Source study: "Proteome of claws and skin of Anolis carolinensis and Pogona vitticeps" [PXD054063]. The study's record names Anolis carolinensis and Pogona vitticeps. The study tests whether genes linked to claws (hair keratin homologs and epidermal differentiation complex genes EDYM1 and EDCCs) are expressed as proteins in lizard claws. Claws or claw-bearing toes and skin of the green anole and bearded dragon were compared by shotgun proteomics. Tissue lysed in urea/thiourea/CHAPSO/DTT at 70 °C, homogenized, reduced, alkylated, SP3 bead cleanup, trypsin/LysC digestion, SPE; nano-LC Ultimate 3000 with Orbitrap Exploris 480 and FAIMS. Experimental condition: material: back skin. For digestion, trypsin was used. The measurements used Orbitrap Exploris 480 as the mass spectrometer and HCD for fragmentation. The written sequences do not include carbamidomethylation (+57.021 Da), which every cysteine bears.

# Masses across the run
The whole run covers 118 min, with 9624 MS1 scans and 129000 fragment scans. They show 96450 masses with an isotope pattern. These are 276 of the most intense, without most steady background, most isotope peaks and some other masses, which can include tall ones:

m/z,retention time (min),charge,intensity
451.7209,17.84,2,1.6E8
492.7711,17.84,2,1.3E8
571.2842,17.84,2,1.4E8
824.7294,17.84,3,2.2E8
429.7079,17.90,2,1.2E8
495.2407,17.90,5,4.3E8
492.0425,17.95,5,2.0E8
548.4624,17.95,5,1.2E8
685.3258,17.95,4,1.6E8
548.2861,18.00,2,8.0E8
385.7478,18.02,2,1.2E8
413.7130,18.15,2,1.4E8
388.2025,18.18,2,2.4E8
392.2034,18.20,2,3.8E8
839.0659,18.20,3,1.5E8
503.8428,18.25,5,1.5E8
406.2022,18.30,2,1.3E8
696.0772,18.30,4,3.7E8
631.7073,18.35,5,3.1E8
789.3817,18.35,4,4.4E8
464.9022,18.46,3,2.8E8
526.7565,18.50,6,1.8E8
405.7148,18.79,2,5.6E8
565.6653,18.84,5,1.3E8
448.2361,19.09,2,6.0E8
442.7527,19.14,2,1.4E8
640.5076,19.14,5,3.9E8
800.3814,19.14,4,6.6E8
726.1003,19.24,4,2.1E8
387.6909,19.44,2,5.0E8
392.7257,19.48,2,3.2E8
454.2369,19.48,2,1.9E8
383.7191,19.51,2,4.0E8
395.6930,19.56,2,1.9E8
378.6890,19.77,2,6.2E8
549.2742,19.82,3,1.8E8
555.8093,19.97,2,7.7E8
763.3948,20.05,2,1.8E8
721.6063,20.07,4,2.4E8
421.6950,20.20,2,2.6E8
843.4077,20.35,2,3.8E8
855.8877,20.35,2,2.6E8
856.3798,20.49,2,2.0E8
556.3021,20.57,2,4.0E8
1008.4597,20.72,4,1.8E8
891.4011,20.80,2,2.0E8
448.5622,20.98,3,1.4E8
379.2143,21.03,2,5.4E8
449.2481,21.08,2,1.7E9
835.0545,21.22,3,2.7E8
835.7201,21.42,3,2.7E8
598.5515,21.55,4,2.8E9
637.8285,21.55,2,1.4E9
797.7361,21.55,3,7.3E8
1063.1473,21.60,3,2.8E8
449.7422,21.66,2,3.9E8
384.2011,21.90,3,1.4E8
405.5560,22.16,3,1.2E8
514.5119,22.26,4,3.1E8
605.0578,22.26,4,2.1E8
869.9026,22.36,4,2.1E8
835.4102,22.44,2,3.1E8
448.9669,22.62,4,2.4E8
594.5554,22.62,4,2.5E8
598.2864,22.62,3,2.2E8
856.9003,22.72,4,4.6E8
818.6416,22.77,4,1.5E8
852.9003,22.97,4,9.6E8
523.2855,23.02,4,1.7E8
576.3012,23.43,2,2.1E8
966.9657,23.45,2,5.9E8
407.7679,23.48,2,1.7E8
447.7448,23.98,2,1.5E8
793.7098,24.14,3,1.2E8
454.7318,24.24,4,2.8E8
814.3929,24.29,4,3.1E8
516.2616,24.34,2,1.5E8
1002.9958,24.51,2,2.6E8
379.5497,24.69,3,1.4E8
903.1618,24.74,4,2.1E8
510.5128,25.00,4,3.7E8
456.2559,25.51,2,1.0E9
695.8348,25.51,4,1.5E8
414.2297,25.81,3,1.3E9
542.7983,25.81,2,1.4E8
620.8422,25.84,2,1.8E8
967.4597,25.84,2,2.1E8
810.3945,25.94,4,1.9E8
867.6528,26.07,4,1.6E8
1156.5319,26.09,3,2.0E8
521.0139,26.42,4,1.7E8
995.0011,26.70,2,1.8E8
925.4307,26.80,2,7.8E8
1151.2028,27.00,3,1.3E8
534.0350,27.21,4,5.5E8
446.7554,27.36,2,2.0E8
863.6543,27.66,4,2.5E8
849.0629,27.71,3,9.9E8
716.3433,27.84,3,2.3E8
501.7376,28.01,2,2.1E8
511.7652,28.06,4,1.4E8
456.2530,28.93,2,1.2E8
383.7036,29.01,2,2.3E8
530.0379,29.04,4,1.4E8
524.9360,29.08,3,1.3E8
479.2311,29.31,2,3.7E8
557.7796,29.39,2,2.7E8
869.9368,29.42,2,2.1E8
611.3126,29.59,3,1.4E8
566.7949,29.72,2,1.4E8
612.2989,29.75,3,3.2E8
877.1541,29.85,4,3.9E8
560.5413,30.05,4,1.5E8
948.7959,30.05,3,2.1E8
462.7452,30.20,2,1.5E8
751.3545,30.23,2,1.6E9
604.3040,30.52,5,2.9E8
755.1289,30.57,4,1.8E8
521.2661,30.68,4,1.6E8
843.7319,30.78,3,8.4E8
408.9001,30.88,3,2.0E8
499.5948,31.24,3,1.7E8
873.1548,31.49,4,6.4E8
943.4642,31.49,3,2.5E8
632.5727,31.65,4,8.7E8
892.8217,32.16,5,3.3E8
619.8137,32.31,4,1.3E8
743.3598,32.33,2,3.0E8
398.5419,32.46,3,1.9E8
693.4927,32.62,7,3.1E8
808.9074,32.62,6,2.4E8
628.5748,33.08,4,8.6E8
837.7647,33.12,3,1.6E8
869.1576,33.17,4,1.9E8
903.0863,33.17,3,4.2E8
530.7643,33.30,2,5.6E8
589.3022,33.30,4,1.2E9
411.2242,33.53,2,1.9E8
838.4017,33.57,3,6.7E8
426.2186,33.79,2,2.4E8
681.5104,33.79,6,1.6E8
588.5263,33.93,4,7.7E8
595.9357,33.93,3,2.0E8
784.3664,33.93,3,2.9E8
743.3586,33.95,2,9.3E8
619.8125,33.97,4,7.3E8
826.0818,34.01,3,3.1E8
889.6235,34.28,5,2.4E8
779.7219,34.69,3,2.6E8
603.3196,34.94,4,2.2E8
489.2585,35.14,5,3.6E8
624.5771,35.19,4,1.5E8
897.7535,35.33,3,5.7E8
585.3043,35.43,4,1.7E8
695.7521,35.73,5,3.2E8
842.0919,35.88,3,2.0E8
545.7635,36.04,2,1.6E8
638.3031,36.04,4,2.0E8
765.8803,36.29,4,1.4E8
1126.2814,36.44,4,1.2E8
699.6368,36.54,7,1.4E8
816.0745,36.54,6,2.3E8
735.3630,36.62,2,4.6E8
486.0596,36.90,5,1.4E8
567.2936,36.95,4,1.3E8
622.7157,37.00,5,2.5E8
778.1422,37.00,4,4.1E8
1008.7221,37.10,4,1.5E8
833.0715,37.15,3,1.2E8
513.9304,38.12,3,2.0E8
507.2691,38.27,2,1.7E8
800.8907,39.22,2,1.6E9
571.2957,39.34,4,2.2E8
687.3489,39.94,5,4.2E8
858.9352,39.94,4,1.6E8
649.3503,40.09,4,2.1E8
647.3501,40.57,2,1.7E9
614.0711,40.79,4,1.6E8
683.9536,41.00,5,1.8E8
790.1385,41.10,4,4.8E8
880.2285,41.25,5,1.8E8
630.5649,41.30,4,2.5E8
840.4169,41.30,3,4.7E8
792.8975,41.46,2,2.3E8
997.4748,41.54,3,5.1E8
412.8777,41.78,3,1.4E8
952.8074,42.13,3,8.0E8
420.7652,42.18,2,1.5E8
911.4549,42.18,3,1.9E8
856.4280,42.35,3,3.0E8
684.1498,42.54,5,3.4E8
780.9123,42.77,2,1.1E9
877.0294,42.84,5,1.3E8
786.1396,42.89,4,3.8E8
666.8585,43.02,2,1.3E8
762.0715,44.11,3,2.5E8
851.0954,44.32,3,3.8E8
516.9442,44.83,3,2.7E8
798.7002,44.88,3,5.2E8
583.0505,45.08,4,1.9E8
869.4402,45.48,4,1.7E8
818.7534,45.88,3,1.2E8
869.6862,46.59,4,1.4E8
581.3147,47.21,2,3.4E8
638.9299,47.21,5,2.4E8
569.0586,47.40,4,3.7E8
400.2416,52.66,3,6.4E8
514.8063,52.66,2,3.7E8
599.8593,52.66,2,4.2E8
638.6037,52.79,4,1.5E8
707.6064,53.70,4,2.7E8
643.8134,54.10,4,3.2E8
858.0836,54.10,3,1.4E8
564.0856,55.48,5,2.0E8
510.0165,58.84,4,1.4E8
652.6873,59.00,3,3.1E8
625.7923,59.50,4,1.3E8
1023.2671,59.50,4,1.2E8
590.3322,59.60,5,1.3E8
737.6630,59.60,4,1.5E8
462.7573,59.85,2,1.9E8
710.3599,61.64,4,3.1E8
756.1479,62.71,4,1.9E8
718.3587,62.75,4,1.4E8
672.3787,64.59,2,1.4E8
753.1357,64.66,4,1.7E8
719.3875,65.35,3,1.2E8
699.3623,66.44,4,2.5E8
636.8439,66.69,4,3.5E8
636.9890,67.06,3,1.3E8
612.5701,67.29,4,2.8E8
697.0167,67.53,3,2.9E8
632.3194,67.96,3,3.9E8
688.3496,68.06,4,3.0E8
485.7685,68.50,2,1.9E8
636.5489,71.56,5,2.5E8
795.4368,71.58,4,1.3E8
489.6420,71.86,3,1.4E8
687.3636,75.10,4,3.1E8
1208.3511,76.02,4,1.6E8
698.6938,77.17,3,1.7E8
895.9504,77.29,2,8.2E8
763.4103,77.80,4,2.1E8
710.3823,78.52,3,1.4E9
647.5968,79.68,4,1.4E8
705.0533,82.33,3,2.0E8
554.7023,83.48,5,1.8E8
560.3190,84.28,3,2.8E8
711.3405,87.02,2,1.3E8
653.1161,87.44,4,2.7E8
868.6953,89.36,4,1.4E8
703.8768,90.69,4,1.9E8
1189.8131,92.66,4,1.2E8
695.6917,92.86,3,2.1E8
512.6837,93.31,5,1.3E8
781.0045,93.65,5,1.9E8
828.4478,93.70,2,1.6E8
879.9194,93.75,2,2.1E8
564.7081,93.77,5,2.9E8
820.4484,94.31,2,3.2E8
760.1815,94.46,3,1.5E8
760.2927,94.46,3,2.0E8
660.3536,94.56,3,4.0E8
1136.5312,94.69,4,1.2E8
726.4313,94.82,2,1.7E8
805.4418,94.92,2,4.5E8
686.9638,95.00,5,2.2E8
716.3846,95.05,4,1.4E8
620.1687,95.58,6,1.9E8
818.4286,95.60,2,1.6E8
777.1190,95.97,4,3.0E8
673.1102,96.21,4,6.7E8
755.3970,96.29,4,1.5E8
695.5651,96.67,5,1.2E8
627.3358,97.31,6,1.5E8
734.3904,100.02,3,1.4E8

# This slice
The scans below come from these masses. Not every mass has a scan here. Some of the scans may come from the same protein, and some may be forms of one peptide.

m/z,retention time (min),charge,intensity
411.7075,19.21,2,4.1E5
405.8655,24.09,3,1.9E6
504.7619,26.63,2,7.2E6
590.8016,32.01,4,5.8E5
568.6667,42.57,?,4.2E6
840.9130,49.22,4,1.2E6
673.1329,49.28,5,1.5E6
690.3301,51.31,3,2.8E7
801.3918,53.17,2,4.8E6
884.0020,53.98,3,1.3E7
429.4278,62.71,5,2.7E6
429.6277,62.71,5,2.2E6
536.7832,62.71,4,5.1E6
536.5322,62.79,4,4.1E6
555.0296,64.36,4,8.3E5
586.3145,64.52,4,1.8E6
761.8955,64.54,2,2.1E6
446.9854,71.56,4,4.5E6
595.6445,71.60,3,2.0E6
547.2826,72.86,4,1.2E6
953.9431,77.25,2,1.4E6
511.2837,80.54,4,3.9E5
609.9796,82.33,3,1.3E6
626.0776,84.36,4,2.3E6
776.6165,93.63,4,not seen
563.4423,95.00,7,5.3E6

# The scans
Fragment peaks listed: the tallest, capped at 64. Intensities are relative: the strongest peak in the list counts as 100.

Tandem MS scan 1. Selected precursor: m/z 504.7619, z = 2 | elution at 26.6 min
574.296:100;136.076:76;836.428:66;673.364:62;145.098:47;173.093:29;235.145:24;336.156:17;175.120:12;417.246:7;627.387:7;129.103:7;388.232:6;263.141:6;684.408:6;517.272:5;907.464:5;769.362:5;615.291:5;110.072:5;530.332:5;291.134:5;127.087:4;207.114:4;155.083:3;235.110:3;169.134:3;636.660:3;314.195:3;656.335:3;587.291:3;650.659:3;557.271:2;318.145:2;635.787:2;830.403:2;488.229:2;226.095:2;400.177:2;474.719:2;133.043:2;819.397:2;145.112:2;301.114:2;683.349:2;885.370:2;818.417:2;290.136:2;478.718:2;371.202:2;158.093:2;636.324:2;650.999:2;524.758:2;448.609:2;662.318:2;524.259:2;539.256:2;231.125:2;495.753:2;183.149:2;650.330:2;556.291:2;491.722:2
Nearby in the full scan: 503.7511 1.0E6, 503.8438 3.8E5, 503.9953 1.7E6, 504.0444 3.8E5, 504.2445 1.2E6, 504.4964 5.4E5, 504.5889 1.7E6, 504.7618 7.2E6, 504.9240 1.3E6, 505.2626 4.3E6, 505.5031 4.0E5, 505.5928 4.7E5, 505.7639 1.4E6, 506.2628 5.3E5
Fragment annotation:
136.076,imm Y
145.098,a2
155.083,b2-H2O
158.093,y1-NH3
173.093,b2
175.120,y1
207.114,internal AY-CO
235.110,internal AY
235.145,internal YV-CO
263.141,internal YV
301.114,internal GEN
318.145,b3-H2O
336.156,b3
371.202,y3-NH3
388.232,y3
495.753,p-H2O 2+
517.272,y4
556.291,y5-H2O
557.271,y5-NH3
574.296,y5
656.335,y6-NH3
673.364,y6
818.417,y7-H2O
819.397,y7-NH3
836.428,y7
907.464,y8
Best match: TAYVGENVR (confidence 0.99)
From: Titin (TTN, A0ABM5EUM0)

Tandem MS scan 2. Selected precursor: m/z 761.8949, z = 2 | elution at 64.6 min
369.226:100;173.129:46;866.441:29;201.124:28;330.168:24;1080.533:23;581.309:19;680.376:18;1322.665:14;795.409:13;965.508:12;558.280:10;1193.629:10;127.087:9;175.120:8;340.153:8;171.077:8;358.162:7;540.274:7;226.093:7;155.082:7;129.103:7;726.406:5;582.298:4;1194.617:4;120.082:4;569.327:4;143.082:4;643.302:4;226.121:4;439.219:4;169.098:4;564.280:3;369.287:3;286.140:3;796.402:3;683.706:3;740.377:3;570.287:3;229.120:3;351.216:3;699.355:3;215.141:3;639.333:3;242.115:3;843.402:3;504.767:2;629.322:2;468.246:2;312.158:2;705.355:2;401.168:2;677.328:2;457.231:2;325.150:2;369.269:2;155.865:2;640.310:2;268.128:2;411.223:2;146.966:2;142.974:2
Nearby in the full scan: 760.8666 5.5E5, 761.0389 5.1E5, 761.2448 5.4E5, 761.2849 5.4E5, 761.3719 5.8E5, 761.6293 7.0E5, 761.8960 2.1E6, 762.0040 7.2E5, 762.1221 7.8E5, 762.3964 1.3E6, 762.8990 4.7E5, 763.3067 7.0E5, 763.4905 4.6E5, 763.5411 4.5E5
Fragment annotation:
173.129,a2
175.120,y1
201.124,b2
229.120,internal VE
286.140,internal DVA
312.158,b3-H2O
330.168,b3
340.153,internal ELD-H2O
351.216,y3-H2O
358.162,internal ELD
369.226,y3
401.168,internal DVAD
457.231,internal VELD
540.274,b5-H2O
558.280,b5
564.280,y5-NH3
581.309,y5
639.333,b6-H2O
680.376,y6
795.409,y7
866.441,y8
965.508,y9
1080.533,y10
1193.629,y11
1322.665,y12
Best match: TVELDVADVPDPPR (confidence 0.99)
From: Titin (TTN, A0ABM5EUM0)

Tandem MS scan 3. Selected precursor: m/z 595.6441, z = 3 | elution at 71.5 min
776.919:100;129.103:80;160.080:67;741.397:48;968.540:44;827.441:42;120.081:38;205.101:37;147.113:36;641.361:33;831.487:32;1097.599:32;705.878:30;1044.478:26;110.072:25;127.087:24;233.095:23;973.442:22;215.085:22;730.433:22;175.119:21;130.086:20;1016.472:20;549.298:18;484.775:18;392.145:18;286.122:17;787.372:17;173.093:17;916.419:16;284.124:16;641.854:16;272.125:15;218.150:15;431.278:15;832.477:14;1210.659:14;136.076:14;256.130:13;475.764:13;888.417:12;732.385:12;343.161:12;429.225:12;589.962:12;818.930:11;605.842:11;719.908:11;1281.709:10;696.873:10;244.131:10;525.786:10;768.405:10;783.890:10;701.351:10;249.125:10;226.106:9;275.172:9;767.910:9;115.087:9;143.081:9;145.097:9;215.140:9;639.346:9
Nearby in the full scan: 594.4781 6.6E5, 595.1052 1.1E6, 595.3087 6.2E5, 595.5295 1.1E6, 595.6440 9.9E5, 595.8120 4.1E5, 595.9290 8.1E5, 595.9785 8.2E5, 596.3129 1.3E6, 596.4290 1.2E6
Fragment annotation:
110.072,imm H
115.087,internal AA-CO
143.081,internal AA
145.097,internal TA-CO
173.093,internal TA
175.119,y1
205.101,a2
215.085,b2-H2O
233.095,b2
244.131,internal TAA
272.125,internal AAE
286.122,b3-H2O
343.161,internal AAEA
431.278,y3
475.764,y7-H2O 2+
484.775,y7 2+
549.298,y8 2+
589.962,p-NH3 3+
605.842,y9 2+
641.361,y10 2+
696.873,y11-H2O 2+
705.878,y11 2+
730.433,y5
732.385,y12-H2O 2+
741.397,y12 2+
767.910,y13-H2O 2+
768.405,y13-NH3 2+
776.919,y13 2+
818.930,y14-NH3 2+
827.441,y14 2+
831.487,y6
968.540,y7
1097.599,y8
1210.659,y9
1281.709,y10
Best match: MTAAEALEHTWLKQR (confidence 0.99)
From: Titin (TTN, A0ABM5EUM0)

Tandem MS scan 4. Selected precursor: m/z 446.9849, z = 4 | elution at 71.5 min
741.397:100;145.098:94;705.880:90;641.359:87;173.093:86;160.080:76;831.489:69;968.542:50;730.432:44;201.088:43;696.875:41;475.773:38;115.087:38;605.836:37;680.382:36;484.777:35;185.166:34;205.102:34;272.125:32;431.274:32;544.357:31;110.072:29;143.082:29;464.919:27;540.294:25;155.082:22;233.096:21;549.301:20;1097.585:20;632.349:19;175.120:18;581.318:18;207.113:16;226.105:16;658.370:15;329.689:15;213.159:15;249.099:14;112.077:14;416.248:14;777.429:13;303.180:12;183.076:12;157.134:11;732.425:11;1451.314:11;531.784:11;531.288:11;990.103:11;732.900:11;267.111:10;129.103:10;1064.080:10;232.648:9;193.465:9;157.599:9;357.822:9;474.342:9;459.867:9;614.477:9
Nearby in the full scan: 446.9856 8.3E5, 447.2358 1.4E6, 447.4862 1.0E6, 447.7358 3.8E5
Same neutral mass as scan 3, in a different charge state and at about the same time. Recurring here: scan 3's y7, y7 2+, y8, y8 2+, y9 2+, y10 2+, y11 2+ and y12 2+.
Fragment annotation:
110.072,imm H
115.087,internal AA-CO
143.082,internal AA
145.098,internal TA-CO
155.082,internal TA-H2O
173.093,internal TA
175.120,y1
183.076,internal AE-H2O
201.088,internal AE
205.102,a2
233.096,b2
249.099,internal EH-H2O
267.111,internal EH
272.125,internal AAE
303.180,y2
416.248,y6 2+
431.274,y3
475.773,y7-H2O 2+
484.777,y7 2+
540.294,y8-H2O 2+
544.357,y4
549.301,y8 2+
605.836,y9 2+
632.349,y10-H2O 2+
641.359,y10 2+
696.875,y11-H2O 2+
705.880,y11 2+
730.432,y5
741.397,y12 2+
831.489,y6
968.542,y7
1097.585,y8
Best match: MTAAEALEHTWLKQR (confidence 0.99)
From: Titin (TTN, A0ABM5EUM0)

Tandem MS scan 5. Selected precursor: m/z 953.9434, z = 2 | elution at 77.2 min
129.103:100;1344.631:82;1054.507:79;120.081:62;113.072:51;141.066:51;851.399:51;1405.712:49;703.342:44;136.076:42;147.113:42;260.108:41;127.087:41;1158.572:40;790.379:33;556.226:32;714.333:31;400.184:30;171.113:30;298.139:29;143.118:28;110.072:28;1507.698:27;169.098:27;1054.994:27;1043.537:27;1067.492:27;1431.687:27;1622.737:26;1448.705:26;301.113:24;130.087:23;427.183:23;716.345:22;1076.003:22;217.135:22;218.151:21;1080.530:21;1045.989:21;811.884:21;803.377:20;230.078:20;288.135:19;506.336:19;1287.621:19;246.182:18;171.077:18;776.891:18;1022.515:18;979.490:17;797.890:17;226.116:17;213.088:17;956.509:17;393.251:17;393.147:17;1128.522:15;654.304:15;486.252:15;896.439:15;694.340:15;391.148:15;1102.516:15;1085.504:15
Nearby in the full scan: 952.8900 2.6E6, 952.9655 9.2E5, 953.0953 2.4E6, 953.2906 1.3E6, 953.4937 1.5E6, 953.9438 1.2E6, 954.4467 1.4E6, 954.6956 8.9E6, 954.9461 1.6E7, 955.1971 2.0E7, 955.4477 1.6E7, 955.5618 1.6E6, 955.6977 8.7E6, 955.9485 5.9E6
Fragment annotation:
120.081,imm F
129.103,y1-H2O
130.087,y1-NH3
136.076,imm Y
143.118,a2
147.113,y1
171.113,b2
246.182,y2
301.113,internal AND
393.251,y3
400.184,b4
506.336,y4
956.509,y8
1043.537,y9
1158.572,y10
1287.621,y11
1344.631,y12
1507.698,y13
1622.737,y14
Best match: VANDYGEDSSYAELFVK (confidence 0.99)
From: Titin (TTN, A0ABM5EUM0)

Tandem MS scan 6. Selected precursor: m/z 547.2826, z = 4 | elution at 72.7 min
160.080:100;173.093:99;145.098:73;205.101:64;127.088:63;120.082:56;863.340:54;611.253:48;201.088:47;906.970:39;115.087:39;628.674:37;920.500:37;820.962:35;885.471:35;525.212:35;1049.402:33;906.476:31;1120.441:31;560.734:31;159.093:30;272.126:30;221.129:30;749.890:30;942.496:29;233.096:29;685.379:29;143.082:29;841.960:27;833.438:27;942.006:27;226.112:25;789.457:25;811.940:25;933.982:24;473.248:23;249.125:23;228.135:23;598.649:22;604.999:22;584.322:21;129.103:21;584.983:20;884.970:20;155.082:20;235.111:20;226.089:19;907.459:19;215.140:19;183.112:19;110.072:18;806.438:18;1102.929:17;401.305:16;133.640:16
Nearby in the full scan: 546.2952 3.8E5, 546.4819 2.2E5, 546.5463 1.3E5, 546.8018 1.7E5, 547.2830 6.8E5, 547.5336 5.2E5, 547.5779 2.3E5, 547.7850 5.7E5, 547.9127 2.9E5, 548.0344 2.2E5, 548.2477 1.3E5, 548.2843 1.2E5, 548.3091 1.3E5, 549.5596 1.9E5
Fragment annotation: nothing assigned
Best match: no peptide assigned

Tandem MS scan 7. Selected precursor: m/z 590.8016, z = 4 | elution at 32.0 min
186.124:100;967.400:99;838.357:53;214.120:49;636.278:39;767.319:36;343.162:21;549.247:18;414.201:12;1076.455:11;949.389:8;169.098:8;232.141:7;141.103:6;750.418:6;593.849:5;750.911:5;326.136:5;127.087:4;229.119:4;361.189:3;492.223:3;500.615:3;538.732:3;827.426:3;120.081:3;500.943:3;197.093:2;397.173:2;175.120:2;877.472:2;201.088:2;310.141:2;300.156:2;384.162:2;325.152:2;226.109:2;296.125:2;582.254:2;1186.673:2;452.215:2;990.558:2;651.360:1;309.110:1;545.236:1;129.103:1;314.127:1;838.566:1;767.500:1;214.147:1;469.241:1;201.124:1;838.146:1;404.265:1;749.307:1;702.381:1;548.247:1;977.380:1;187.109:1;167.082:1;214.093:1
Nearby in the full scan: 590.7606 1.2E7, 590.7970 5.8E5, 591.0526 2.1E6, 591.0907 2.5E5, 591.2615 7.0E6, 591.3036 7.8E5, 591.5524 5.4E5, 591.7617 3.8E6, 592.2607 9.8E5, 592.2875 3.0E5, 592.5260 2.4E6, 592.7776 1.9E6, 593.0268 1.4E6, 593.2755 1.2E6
Fragment annotation:
120.081,imm F
175.120,y1
404.265,y3
500.615,y13 3+
548.247,b5
593.849,y10 2+
651.360,y11 2+
750.418,y13 2+
877.472,y7
990.558,y8
1186.673,y10
Best match: FGQSQPSEPTDPVITKEDKTR (confidence 0.90)
From: Titin (TTN, A0ABM5EUM0)

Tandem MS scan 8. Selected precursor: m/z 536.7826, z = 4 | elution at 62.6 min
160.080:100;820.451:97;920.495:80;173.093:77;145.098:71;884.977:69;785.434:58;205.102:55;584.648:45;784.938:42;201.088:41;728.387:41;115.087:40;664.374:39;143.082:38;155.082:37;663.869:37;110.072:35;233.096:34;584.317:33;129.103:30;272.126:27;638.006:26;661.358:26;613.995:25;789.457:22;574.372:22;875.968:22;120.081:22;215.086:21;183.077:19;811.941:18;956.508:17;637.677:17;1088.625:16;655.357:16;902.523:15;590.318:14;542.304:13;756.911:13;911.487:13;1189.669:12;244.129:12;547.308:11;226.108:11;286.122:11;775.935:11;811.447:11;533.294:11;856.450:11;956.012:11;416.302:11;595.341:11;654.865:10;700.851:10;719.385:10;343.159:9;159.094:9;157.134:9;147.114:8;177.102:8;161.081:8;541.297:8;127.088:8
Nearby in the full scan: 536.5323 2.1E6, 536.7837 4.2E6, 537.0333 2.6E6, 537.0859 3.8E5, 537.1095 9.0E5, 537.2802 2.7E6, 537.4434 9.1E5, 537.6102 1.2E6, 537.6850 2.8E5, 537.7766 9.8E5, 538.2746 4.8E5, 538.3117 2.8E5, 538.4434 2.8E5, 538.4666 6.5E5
Fragment annotation:
110.072,imm H
115.087,internal AA-CO
129.103,y1-H2O
143.082,internal AA
145.098,internal TA-CO
147.114,y1
155.082,internal TA-H2O
159.094,imm W
173.093,internal TA
183.077,internal AE-H2O
201.088,internal AE
205.102,a2
215.086,b2-H2O
233.096,b2
244.129,internal TAA
272.126,internal AAE
286.122,b3-H2O
547.308,y13 3+
590.318,y14 3+
595.341,y9 2+
613.995,y15 3+
637.677,y16 3+
638.006,y16 3+ M+1
654.865,y10-H2O 2+
655.357,y10-NH3 2+
661.358,y5
663.869,y10 2+
664.374,y10 2+ M+1
719.385,y11-H2O 2+
728.387,y11 2+
775.935,y12-H2O 2+
784.938,y12 2+
785.434,y12 2+ M+1
789.457,y6
811.447,y13-H2O 2+
811.941,y13-NH3 2+
820.451,y13 2+
875.968,y14-H2O 2+
884.977,y14 2+
911.487,y15-H2O 2+
920.495,y15 2+
956.012,y16 2+
956.508,y16 2+ M+1
1088.625,y8
1189.669,y9
Best match: MTAAEALEHTWLKQRTEK with an M+1 precursor (confidence 0.99)
From: Titin (TTN, A0ABM5EUM0)

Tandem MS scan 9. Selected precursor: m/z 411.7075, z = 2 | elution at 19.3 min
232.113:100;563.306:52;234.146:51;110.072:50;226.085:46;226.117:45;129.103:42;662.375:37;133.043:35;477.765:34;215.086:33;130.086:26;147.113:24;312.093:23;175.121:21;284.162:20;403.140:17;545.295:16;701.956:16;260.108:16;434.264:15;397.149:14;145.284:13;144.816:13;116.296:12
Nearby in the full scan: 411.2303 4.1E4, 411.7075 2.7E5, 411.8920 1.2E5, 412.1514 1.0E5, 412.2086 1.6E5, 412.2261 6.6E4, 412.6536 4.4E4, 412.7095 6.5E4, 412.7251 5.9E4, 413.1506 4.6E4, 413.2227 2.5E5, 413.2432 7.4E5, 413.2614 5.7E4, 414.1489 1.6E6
Fragment annotation:
129.103,y1-H2O
130.086,y1-NH3
133.043,a1
147.113,y1
232.113,a2
234.146,y2
260.108,b2
434.264,y4
545.295,y5-H2O
563.306,y5
662.375,y6
Best match: CVETVSK (confidence 0.95)
From: Titin (TTN, A0ABM5EUM0)

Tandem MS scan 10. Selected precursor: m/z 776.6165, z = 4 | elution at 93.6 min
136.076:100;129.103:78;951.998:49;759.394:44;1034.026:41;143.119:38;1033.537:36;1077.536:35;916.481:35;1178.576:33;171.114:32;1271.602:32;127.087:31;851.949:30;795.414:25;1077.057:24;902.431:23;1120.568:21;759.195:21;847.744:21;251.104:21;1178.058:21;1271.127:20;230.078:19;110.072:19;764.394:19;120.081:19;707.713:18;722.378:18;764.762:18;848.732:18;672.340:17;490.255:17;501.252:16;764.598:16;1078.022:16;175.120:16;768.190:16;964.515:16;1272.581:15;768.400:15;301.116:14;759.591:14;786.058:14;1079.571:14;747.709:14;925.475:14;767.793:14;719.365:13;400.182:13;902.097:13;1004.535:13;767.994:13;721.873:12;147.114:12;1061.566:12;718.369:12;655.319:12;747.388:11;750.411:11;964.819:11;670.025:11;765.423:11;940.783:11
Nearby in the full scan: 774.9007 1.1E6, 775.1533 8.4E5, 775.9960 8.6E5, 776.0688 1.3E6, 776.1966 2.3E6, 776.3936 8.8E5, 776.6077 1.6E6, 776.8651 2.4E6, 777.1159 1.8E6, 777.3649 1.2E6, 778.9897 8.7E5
Fragment annotation:
120.081,imm F
136.076,imm Y
143.119,a2
171.114,b2
175.120,y1
301.116,internal AND
400.182,b4
501.252,y3
672.340,y11 2+
718.369,y18 3+
721.873,y12 2+
722.378,y12 2+ M+1
747.388,y19 3+
795.414,y13 2+
847.744,y22 3+
851.949,y14 2+
902.097,y23 3+
902.431,y23 3+ M+1
916.481,y15 2+
951.998,y16 2+
1033.537,y17 2+
1077.057,y18 2+
1120.568,y19 2+
1178.058,y20 2+
1271.127,y22 2+
Best match: VANDYGEDSSYAELFVKGVREASDYYR (confidence 0.99)
From: Titin (TTN, A0ABM5EUM0)

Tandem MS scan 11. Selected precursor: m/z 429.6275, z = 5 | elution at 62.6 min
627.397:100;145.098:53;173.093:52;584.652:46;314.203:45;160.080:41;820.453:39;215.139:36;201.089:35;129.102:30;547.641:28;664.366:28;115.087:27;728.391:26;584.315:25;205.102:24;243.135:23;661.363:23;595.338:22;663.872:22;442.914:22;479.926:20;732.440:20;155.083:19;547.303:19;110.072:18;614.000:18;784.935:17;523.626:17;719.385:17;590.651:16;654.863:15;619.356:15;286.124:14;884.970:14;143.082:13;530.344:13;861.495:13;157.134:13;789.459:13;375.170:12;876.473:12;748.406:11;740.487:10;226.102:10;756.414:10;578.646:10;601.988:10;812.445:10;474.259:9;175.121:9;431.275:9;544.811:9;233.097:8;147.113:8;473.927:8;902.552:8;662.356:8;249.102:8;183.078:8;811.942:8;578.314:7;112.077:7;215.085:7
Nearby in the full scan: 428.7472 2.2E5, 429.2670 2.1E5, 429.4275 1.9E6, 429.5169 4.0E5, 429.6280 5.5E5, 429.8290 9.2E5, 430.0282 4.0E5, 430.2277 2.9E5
Fragment annotation:
110.072,imm H
129.102,y1-H2O
147.113,y1
205.102,a2
215.085,b2-H2O
233.097,b2
286.124,b3-H2O
375.170,b4
442.914,y10 3+
523.626,y12 3+
544.811,y8 2+
547.303,y13 3+
547.641,y13 3+ M+1
595.338,y9 2+
614.000,y15 3+
654.863,y10-H2O 2+
661.363,y5
663.872,y10 2+
719.385,y11-H2O 2+
728.391,y11 2+
784.935,y12 2+
789.459,y6
811.942,y13-NH3 2+
812.445,y13-NH3 2+ M+1
820.453,y13 2+
876.473,y14-NH3 2+
884.970,y14 2+
902.552,y7
Best match: MTAAEALEHTWLKQRTEK with an M+1 precursor (confidence 0.99)
From: Titin (TTN, A0ABM5EUM0)

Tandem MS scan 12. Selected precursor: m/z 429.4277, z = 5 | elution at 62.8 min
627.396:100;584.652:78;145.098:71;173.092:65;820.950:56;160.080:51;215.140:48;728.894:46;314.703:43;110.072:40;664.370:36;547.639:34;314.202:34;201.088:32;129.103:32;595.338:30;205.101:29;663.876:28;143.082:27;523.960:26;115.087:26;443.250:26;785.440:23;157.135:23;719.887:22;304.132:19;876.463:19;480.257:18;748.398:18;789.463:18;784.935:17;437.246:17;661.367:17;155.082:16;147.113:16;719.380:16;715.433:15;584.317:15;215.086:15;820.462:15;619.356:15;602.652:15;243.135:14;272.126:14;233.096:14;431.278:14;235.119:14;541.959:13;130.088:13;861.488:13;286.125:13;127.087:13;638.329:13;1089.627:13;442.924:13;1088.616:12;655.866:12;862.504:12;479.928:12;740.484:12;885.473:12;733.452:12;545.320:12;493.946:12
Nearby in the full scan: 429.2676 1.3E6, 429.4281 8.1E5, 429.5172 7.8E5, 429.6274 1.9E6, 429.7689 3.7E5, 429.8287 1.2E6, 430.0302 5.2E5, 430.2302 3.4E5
Compared with scan 4, the neutral mass is about 358.19 Da heavier. Recurring here: that scan's b2. Shifted by that mass, divided by the ion's charge: scan 4's y2 to 661.367 (y5 here), y3 to 789.463 (y6 here), y5 to 1088.616 (y8 here), y6 2+ to 595.338 (y9 2+ here), y7 2+ to 663.876 (y10 2+ here).
Fragment annotation:
110.072,imm H
129.103,y1-H2O
130.088,y1-NH3
147.113,y1
205.101,a2
215.086,b2-H2O
233.096,b2
272.126,internal AAE
286.125,b3-H2O
304.132,b3
442.924,y10 3+
595.338,y9 2+
661.367,y5
663.876,y10 2+
719.380,y11-H2O 2+
719.887,y11-NH3 2+
784.935,y12 2+
785.440,y12 2+ M+1
789.463,y6
820.462,y13 2+
876.463,y14-NH3 2+
1088.616,y8
1089.627,y8 M+1
Best match: MTAAEALEHTWLKQRTEK (confidence 0.99)
From: Titin (TTN, A0ABM5EUM0)
Another precursor seems to contribute: IEPHTGLLLLPVQKR, charge 4, m/z 429.27; its peaks: b2 243.135, y3 431.278, y5 627.396, y6 740.484, b7 748.398, b8 861.488

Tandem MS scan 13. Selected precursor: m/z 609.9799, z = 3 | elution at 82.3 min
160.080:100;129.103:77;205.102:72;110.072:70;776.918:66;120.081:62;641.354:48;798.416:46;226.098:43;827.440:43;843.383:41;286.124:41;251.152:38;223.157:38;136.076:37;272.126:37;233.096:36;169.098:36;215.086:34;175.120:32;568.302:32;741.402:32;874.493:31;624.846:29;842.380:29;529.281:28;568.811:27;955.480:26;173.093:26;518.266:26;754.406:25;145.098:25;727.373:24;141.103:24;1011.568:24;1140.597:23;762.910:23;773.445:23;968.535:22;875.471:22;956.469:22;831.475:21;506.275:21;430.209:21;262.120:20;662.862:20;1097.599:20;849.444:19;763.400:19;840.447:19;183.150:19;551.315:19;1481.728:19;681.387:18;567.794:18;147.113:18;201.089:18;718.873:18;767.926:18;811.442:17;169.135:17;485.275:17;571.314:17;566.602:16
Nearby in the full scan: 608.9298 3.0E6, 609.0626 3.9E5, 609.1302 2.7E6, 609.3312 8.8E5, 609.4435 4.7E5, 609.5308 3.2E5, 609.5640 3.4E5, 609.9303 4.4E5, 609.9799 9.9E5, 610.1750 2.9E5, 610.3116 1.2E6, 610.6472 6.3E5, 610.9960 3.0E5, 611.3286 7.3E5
Against scan 4, this peptide measures about 43.01 Da heavier. Recurring here: that scan's b2 and y1. Shifted by that mass, divided by the ion's charge: scan 4's y5 to 773.445, y6 to 874.493, y7 2+ to 506.275, y8 to 1140.597, y10 2+ to 662.862.
Fragment annotation:
110.072,imm H
175.120,y1
205.102,a2
215.086,b2-H2O
233.096,b2
272.126,internal AAE
286.124,b3-H2O
506.275,y7 2+
662.862,y10 2+
718.873,y11-NH3 2+
762.910,y12 2+
773.445,y5
798.416,y13 2+
874.493,y6
1140.597,y8
Best match: MTAAEALEHTWLK[+43.0058]QR (confidence 0.80)
From: Titin (TTN, A0ABM5EUM0), if the peptide is right

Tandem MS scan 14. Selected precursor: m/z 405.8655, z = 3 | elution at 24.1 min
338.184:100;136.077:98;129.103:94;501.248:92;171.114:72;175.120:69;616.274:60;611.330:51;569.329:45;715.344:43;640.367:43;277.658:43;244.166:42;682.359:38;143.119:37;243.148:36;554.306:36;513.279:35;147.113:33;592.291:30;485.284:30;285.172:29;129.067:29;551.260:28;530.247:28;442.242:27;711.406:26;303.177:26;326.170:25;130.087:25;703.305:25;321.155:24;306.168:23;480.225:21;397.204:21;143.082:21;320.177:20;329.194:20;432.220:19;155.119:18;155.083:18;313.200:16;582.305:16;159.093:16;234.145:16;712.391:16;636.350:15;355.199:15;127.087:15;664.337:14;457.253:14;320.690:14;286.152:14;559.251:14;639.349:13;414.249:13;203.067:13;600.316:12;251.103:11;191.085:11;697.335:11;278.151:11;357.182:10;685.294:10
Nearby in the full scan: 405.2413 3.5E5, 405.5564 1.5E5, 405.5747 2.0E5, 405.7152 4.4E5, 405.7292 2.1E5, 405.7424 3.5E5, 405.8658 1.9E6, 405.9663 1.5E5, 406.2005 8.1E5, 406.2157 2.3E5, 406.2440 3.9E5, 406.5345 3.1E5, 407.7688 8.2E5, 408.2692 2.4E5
Fragment annotation:
129.103,a2
136.077,imm Y
175.120,y1
313.200,b3
321.155,y2-NH3
338.184,y2
414.249,a4
442.242,b4
485.284,a5
501.248,y3
513.279,b5
530.247,y8 2+
582.305,b6-H2O
600.316,b6
616.274,y4
685.294,y5-H2O
697.335,b7-H2O
703.305,y5
715.344,b7
Best match: GVREASDYYR (confidence 0.99)
From: Titin (TTN, A0ABM5EUM0)

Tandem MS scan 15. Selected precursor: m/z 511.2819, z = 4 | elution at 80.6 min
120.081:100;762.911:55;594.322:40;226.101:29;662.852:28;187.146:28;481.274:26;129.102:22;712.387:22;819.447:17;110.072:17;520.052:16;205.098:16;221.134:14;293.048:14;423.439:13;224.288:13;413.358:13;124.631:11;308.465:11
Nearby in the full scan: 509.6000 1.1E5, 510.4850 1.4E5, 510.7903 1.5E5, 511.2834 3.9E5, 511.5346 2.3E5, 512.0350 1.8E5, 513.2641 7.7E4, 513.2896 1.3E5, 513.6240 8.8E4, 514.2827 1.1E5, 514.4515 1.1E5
Fragment annotation:
110.072,imm H
120.081,imm F
205.098,b2
481.274,y7 2+
594.322,y9 2+
662.852,y10 2+
712.387,y11 2+
762.911,y12 2+
819.447,y13 2+
Best match: FGVTITVHPEPRVTWFR (confidence 0.90)
From: Titin (TTN, A0ABM5EUM0)

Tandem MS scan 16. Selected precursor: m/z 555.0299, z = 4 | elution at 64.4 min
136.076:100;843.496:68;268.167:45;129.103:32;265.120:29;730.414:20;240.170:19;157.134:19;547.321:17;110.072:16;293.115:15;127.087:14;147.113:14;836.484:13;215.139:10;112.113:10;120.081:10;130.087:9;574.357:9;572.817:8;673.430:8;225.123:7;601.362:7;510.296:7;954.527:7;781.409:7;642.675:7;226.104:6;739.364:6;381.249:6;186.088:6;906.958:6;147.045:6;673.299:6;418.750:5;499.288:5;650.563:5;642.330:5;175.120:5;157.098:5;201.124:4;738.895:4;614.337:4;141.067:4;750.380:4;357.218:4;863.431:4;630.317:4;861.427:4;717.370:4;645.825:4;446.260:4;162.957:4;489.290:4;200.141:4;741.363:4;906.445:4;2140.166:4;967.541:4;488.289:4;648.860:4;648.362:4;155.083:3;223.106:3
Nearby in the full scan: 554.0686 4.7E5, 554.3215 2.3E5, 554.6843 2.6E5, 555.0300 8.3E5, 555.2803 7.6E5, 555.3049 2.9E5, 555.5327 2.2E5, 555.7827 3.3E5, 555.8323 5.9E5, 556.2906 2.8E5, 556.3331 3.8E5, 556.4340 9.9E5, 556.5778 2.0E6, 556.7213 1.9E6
Fragment annotation:
110.072,imm H
129.103,y1-H2O
130.087,y1-NH3
136.076,imm Y
147.113,y1
200.141,y2-H2O
201.124,y2-NH3
265.120,a2
293.115,b2
357.218,internal KDI
418.750,y7 2+
446.260,y4
574.357,y5
642.330,y17 3+
648.362,y12 2+
648.860,y12 2+ M+1
673.430,y6
781.409,y14 2+
836.484,y7
906.445,y16 2+
967.541,y8
Best match: YEISYHEGVATMYVKDIAK (confidence 0.99)
From: Titin (TTN, A0ABM5EUM0)

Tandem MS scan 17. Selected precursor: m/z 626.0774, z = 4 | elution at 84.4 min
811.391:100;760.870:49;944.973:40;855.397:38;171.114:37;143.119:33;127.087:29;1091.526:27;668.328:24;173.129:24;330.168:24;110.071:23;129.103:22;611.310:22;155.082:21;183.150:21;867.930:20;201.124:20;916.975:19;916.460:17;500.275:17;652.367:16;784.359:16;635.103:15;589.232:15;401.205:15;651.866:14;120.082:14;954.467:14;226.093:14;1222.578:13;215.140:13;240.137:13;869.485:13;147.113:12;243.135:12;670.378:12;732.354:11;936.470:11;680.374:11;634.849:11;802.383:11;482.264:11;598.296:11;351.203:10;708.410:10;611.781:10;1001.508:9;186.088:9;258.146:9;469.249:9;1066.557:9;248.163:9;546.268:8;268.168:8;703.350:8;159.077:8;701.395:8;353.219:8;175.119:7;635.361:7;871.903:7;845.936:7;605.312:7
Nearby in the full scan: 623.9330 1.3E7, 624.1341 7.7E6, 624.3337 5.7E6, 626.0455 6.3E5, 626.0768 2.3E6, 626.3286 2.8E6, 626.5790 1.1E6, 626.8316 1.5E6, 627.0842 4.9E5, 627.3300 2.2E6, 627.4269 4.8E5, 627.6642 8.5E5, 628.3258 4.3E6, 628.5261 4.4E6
Fragment annotation:
110.071,imm H
127.087,internal GP-CO
129.103,y1-H2O
143.119,a2
147.113,y1
155.082,internal GP
159.077,internal AS
171.114,b2
186.088,internal GQ
201.124,y2-NH3
215.140,internal IT
240.137,b3-H2O
243.135,internal IE
258.146,b3
268.168,internal IGP
330.168,internal SIE
353.219,b4-H2O
401.205,internal ASIE
469.249,y5
482.264,b5-H2O
500.275,b5
546.268,y11 2+
598.296,y6
611.310,y18 3+
611.781,y12 2+
652.367,b7-H2O
668.328,y13 2+
670.378,b7
732.354,y14 2+
760.870,y15 2+
784.359,y8
802.383,y16-H2O 2+
811.391,y16 2+
855.397,y9
867.930,y17 2+
916.460,y18 2+
944.973,y19 2+
954.467,y10
1001.508,y20 2+
1091.526,y11
1222.578,y12
Best match: VASIEIGPITGQIMHVAGEEGGHAK (confidence 0.99)
From: Titin (TTN, A0ABM5EUM0)

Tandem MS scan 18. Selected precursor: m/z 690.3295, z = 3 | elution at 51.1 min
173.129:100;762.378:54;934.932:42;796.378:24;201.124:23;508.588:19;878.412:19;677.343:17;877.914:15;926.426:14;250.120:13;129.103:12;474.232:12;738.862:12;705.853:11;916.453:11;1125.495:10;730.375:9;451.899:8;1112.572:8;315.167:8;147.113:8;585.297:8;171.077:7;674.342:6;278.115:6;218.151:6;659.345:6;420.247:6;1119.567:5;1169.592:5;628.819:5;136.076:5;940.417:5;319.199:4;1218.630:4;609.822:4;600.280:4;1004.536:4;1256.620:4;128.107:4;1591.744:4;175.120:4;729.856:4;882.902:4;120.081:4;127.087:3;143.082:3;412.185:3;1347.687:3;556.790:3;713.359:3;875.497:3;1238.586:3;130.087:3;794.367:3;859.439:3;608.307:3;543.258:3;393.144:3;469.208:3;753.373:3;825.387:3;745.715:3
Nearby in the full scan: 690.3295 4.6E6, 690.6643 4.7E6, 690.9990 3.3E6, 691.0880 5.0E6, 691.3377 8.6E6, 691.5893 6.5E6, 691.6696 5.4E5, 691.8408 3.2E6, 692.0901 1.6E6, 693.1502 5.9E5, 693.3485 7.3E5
Fragment annotation:
129.103,y1-H2O
130.087,y1-NH3
136.076,imm Y
147.113,y1
173.129,a2
201.124,b2
218.151,y2
250.120,internal NY-CO
278.115,internal NY
315.167,b3
319.199,y3
393.144,internal NYD
420.247,y4
609.822,y11 2+
674.342,y12 2+
729.856,y13-H2O 2+
738.862,y13 2+
796.378,y14 2+
875.497,y8
877.914,y15 2+
878.412,y15 2+ M+1
926.426,b16 2+
934.932,y16 2+
1004.536,y9
1119.567,y10
1218.630,y11
1347.687,y12
1591.744,y14
Best match: TVNYDEEVDEAREVTTAK (confidence 0.99)
From: Titin (TTN, A0ABM5EUM0)

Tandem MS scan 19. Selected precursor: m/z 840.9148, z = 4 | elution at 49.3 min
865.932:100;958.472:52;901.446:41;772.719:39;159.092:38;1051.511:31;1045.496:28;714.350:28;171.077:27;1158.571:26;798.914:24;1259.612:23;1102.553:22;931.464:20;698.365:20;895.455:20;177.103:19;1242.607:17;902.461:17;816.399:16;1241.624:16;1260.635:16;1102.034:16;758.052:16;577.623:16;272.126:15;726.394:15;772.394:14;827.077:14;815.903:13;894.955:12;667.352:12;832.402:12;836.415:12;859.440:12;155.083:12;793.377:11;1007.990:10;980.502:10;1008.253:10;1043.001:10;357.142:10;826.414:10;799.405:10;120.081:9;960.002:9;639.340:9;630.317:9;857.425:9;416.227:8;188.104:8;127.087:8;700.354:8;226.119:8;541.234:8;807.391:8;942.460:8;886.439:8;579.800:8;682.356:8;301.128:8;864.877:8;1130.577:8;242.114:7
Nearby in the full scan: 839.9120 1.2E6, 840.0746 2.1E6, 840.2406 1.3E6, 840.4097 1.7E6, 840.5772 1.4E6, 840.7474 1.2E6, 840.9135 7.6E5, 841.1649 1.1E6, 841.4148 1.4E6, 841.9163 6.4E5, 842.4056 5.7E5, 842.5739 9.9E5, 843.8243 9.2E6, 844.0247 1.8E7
Fragment annotation:
159.092,imm W
577.623,y16 3+
579.800,b11 2+
630.317,b6
639.340,y5
667.352,y12 2+
714.350,b13-H2O 2+
772.719,y21 3+
807.391,b15-NH3 2+
815.903,b15 2+
816.399,b15 2+ M+1
836.415,p-H2O 4+
857.425,y16-NH3 2+
859.440,y7-H2O
865.932,y16 2+
901.446,y17 2+
931.464,b9
958.472,y18 2+
1043.001,b20 2+
1045.496,b10
1051.511,y19 2+
1102.034,y20 2+
1158.571,b11
1241.624,b12-H2O
1242.607,b24 2+
1259.612,b12
Best match: ASEVSRDSVNLTWNAPANDGGSRVTHYTVEK (confidence 0.90)
From: Titin (TTN, A0ABM5EUM0)

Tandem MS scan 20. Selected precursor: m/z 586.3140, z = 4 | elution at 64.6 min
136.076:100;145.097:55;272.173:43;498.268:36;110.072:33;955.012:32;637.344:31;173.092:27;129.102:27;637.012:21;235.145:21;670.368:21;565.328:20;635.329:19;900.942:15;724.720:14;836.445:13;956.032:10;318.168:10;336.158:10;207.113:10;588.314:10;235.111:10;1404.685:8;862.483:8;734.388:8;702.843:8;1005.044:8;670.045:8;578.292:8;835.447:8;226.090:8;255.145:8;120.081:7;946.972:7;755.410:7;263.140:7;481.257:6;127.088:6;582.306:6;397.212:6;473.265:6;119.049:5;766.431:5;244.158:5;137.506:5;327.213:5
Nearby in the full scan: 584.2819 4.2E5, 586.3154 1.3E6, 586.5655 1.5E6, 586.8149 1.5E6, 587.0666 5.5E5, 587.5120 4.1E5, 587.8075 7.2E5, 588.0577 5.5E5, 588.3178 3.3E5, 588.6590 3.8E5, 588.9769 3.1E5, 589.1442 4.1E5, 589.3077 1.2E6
Fragment annotation:
110.072,imm H
120.081,imm F
136.076,imm Y
145.097,a2
173.092,b2
235.145,internal YV-CO
255.145,y2-NH3
263.140,internal YV
272.173,y2
318.168,y5 2+
336.158,b3
498.268,y4
635.329,y5
734.388,y6
835.447,y7
Best match: TAYVGENVRFGVTITVHPEPR (confidence 0.90)
From: Titin (TTN, A0ABM5EUM0)

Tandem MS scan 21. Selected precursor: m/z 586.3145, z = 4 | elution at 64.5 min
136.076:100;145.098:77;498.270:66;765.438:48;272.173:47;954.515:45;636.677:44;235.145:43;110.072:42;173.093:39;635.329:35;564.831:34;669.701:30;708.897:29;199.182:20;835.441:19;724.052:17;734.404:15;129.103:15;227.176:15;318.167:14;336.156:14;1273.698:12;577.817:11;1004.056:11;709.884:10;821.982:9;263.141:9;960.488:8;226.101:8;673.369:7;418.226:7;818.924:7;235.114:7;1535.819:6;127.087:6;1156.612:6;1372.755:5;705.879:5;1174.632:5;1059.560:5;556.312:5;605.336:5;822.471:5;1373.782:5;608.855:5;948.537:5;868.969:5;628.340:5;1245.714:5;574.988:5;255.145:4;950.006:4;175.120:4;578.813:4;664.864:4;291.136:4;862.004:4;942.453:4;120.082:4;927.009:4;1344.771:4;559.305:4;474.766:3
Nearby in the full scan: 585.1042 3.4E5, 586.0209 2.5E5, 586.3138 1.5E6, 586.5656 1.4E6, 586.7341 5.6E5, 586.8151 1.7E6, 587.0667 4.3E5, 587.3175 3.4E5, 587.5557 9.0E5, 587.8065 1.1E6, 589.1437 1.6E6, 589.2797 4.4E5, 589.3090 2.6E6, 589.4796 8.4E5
The same precursor as scan 20 and at about the same time. Recurring here: that scan's b2, b3, y2, y4, y5, y5 2+, y6 and y7.
Fragment annotation:
110.072,imm H
120.082,imm F
136.076,imm Y
145.098,a2
173.093,b2
175.120,y1
235.145,internal YV-CO
255.145,y2-NH3
263.141,internal YV
272.173,y2
318.167,y5 2+
336.156,b3
418.226,y7 2+
474.766,y8 2+
498.270,y4
635.329,y5
636.677,y17 3+
669.701,y18 3+
724.052,y19 3+
734.404,y6
835.441,y7
948.537,y8
954.515,y17 2+
1004.056,y18 2+
Best match: TAYVGENVRFGVTITVHPEPR (confidence 0.99)
From: Titin (TTN, A0ABM5EUM0)

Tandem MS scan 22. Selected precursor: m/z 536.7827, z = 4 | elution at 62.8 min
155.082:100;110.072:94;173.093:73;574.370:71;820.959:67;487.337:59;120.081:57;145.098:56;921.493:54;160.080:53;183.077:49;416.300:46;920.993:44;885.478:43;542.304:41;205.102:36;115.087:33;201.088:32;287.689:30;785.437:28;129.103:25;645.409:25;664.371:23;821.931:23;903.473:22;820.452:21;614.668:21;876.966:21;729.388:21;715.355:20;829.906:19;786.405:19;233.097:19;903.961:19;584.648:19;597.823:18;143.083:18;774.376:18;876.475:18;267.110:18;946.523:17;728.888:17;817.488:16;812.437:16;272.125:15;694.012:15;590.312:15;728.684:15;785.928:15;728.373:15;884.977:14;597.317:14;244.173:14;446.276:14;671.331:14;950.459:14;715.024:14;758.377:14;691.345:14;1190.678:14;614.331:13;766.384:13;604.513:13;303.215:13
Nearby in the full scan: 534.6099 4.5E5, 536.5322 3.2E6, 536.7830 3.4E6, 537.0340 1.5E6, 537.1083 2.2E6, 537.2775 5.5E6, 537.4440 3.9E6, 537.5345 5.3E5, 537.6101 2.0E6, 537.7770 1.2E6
Fragment annotation: nothing assigned
Best match: no confident match

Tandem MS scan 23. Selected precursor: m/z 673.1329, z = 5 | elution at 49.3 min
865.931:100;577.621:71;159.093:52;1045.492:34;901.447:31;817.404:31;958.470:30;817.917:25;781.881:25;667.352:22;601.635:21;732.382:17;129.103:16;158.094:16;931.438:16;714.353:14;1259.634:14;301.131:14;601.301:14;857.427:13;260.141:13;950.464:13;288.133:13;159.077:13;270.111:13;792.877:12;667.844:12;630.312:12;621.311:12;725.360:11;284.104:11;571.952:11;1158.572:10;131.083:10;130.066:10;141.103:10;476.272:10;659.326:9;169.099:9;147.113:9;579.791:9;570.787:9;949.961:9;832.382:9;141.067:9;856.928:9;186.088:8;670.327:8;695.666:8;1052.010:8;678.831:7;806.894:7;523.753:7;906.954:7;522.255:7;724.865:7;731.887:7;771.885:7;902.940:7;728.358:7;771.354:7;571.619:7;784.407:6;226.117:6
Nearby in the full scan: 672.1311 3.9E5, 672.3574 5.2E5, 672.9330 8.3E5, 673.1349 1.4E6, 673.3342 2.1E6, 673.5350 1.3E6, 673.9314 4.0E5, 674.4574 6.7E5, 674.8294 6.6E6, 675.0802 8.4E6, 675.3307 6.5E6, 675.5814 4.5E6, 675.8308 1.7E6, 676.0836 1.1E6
Fragment annotation:
129.103,y1-H2O
130.066,y2-NH3 2+
131.083,a2
141.067,b2-H2O
141.103,internal AP-CO
147.113,y1
158.094,internal NA-CO
159.077,b2
159.093,imm W
169.099,internal AP
186.088,internal NA
260.141,internal TW-CO
270.111,b3-H2O
288.133,internal TW
301.131,internal WN
476.272,y4
570.787,b11-H2O 2+
577.621,y16 3+
579.791,b11 2+
601.301,y17 3+
601.635,y17 3+ M+1
621.311,b12-H2O 2+
667.352,y12 2+
714.353,b13-H2O 2+
724.865,y13 2+
725.360,y13 2+ M+1
781.881,y14 2+
806.894,b15-H2O 2+
817.404,y15 2+
832.382,b8
856.928,y16-H2O 2+
857.427,y16-H2O 2+ M+1
865.931,y16 2+
901.447,y17 2+
931.438,b9
949.961,y18-NH3 2+
950.464,y18-NH3 2+ M+1
958.470,y18 2+
1045.492,b10
1158.572,b11
1259.634,b12
Best match: ASEVSRDSVNLTWNAPANDGGSRVTHYTVEK with an M+1 precursor (confidence 0.95)
From: Titin (TTN, A0ABM5EUM0)

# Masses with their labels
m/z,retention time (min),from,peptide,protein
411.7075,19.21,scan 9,CVETVSK,TTN
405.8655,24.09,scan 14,GVREASDYYR,TTN
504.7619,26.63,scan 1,TAYVGENVR,TTN
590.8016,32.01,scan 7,FGQSQPSEPTDPVITKEDKTR,TTN
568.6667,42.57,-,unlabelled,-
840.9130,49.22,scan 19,ASEVSRDSVNLTWNAPANDGGSRVTHYTVEK,TTN
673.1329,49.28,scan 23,ASEVSRDSVNLTWNAPANDGGSRVTHYTVEK with an M+1 precursor,TTN
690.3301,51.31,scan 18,TVNYDEEVDEAREVTTAK,TTN
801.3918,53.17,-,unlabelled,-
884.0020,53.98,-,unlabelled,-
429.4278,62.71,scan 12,MTAAEALEHTWLKQRTEK,TTN
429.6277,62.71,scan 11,MTAAEALEHTWLKQRTEK with an M+1 precursor,TTN
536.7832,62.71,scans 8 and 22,MTAAEALEHTWLKQRTEK with an M+1 precursor,TTN
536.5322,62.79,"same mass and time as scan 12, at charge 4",MTAAEALEHTWLKQRTEK,TTN
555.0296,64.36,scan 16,YEISYHEGVATMYVKDIAK,TTN
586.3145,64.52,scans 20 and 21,TAYVGENVRFGVTITVHPEPR,TTN
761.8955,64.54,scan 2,TVELDVADVPDPPR,TTN
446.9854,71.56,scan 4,MTAAEALEHTWLKQR,TTN
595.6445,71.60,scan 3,MTAAEALEHTWLKQR,TTN
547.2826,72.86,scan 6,unlabelled,-
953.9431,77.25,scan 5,VANDYGEDSSYAELFVK,TTN
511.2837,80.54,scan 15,FGVTITVHPEPRVTWFR,TTN
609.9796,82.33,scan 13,MTAAEALEHTWLK[+43.0058]QR (uncertain),"TTN, if the peptide is right"
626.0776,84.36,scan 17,VASIEIGPITGQIMHVAGEEGGHAK,TTN
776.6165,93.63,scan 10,VANDYGEDSSYAELFVKGVREASDYYR,TTN
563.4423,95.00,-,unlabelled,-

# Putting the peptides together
- Scans 1, 2, 3, 4, 5, 7, 8, 9, 10, 11, 12, 14, 15, 16, 17, 18, 19, 20, 21 and 23: 15 peptides of Titin (TTN, A0ABM5EUM0). These scans cover residues 33188-33201, 33205-33235, 33275-33313, 33343-33349, 33569-33586, 33637-33661, 33690-33708, 33718-33744 and 33775-33800 of its 35318 residues. Scan 13 may belong here too.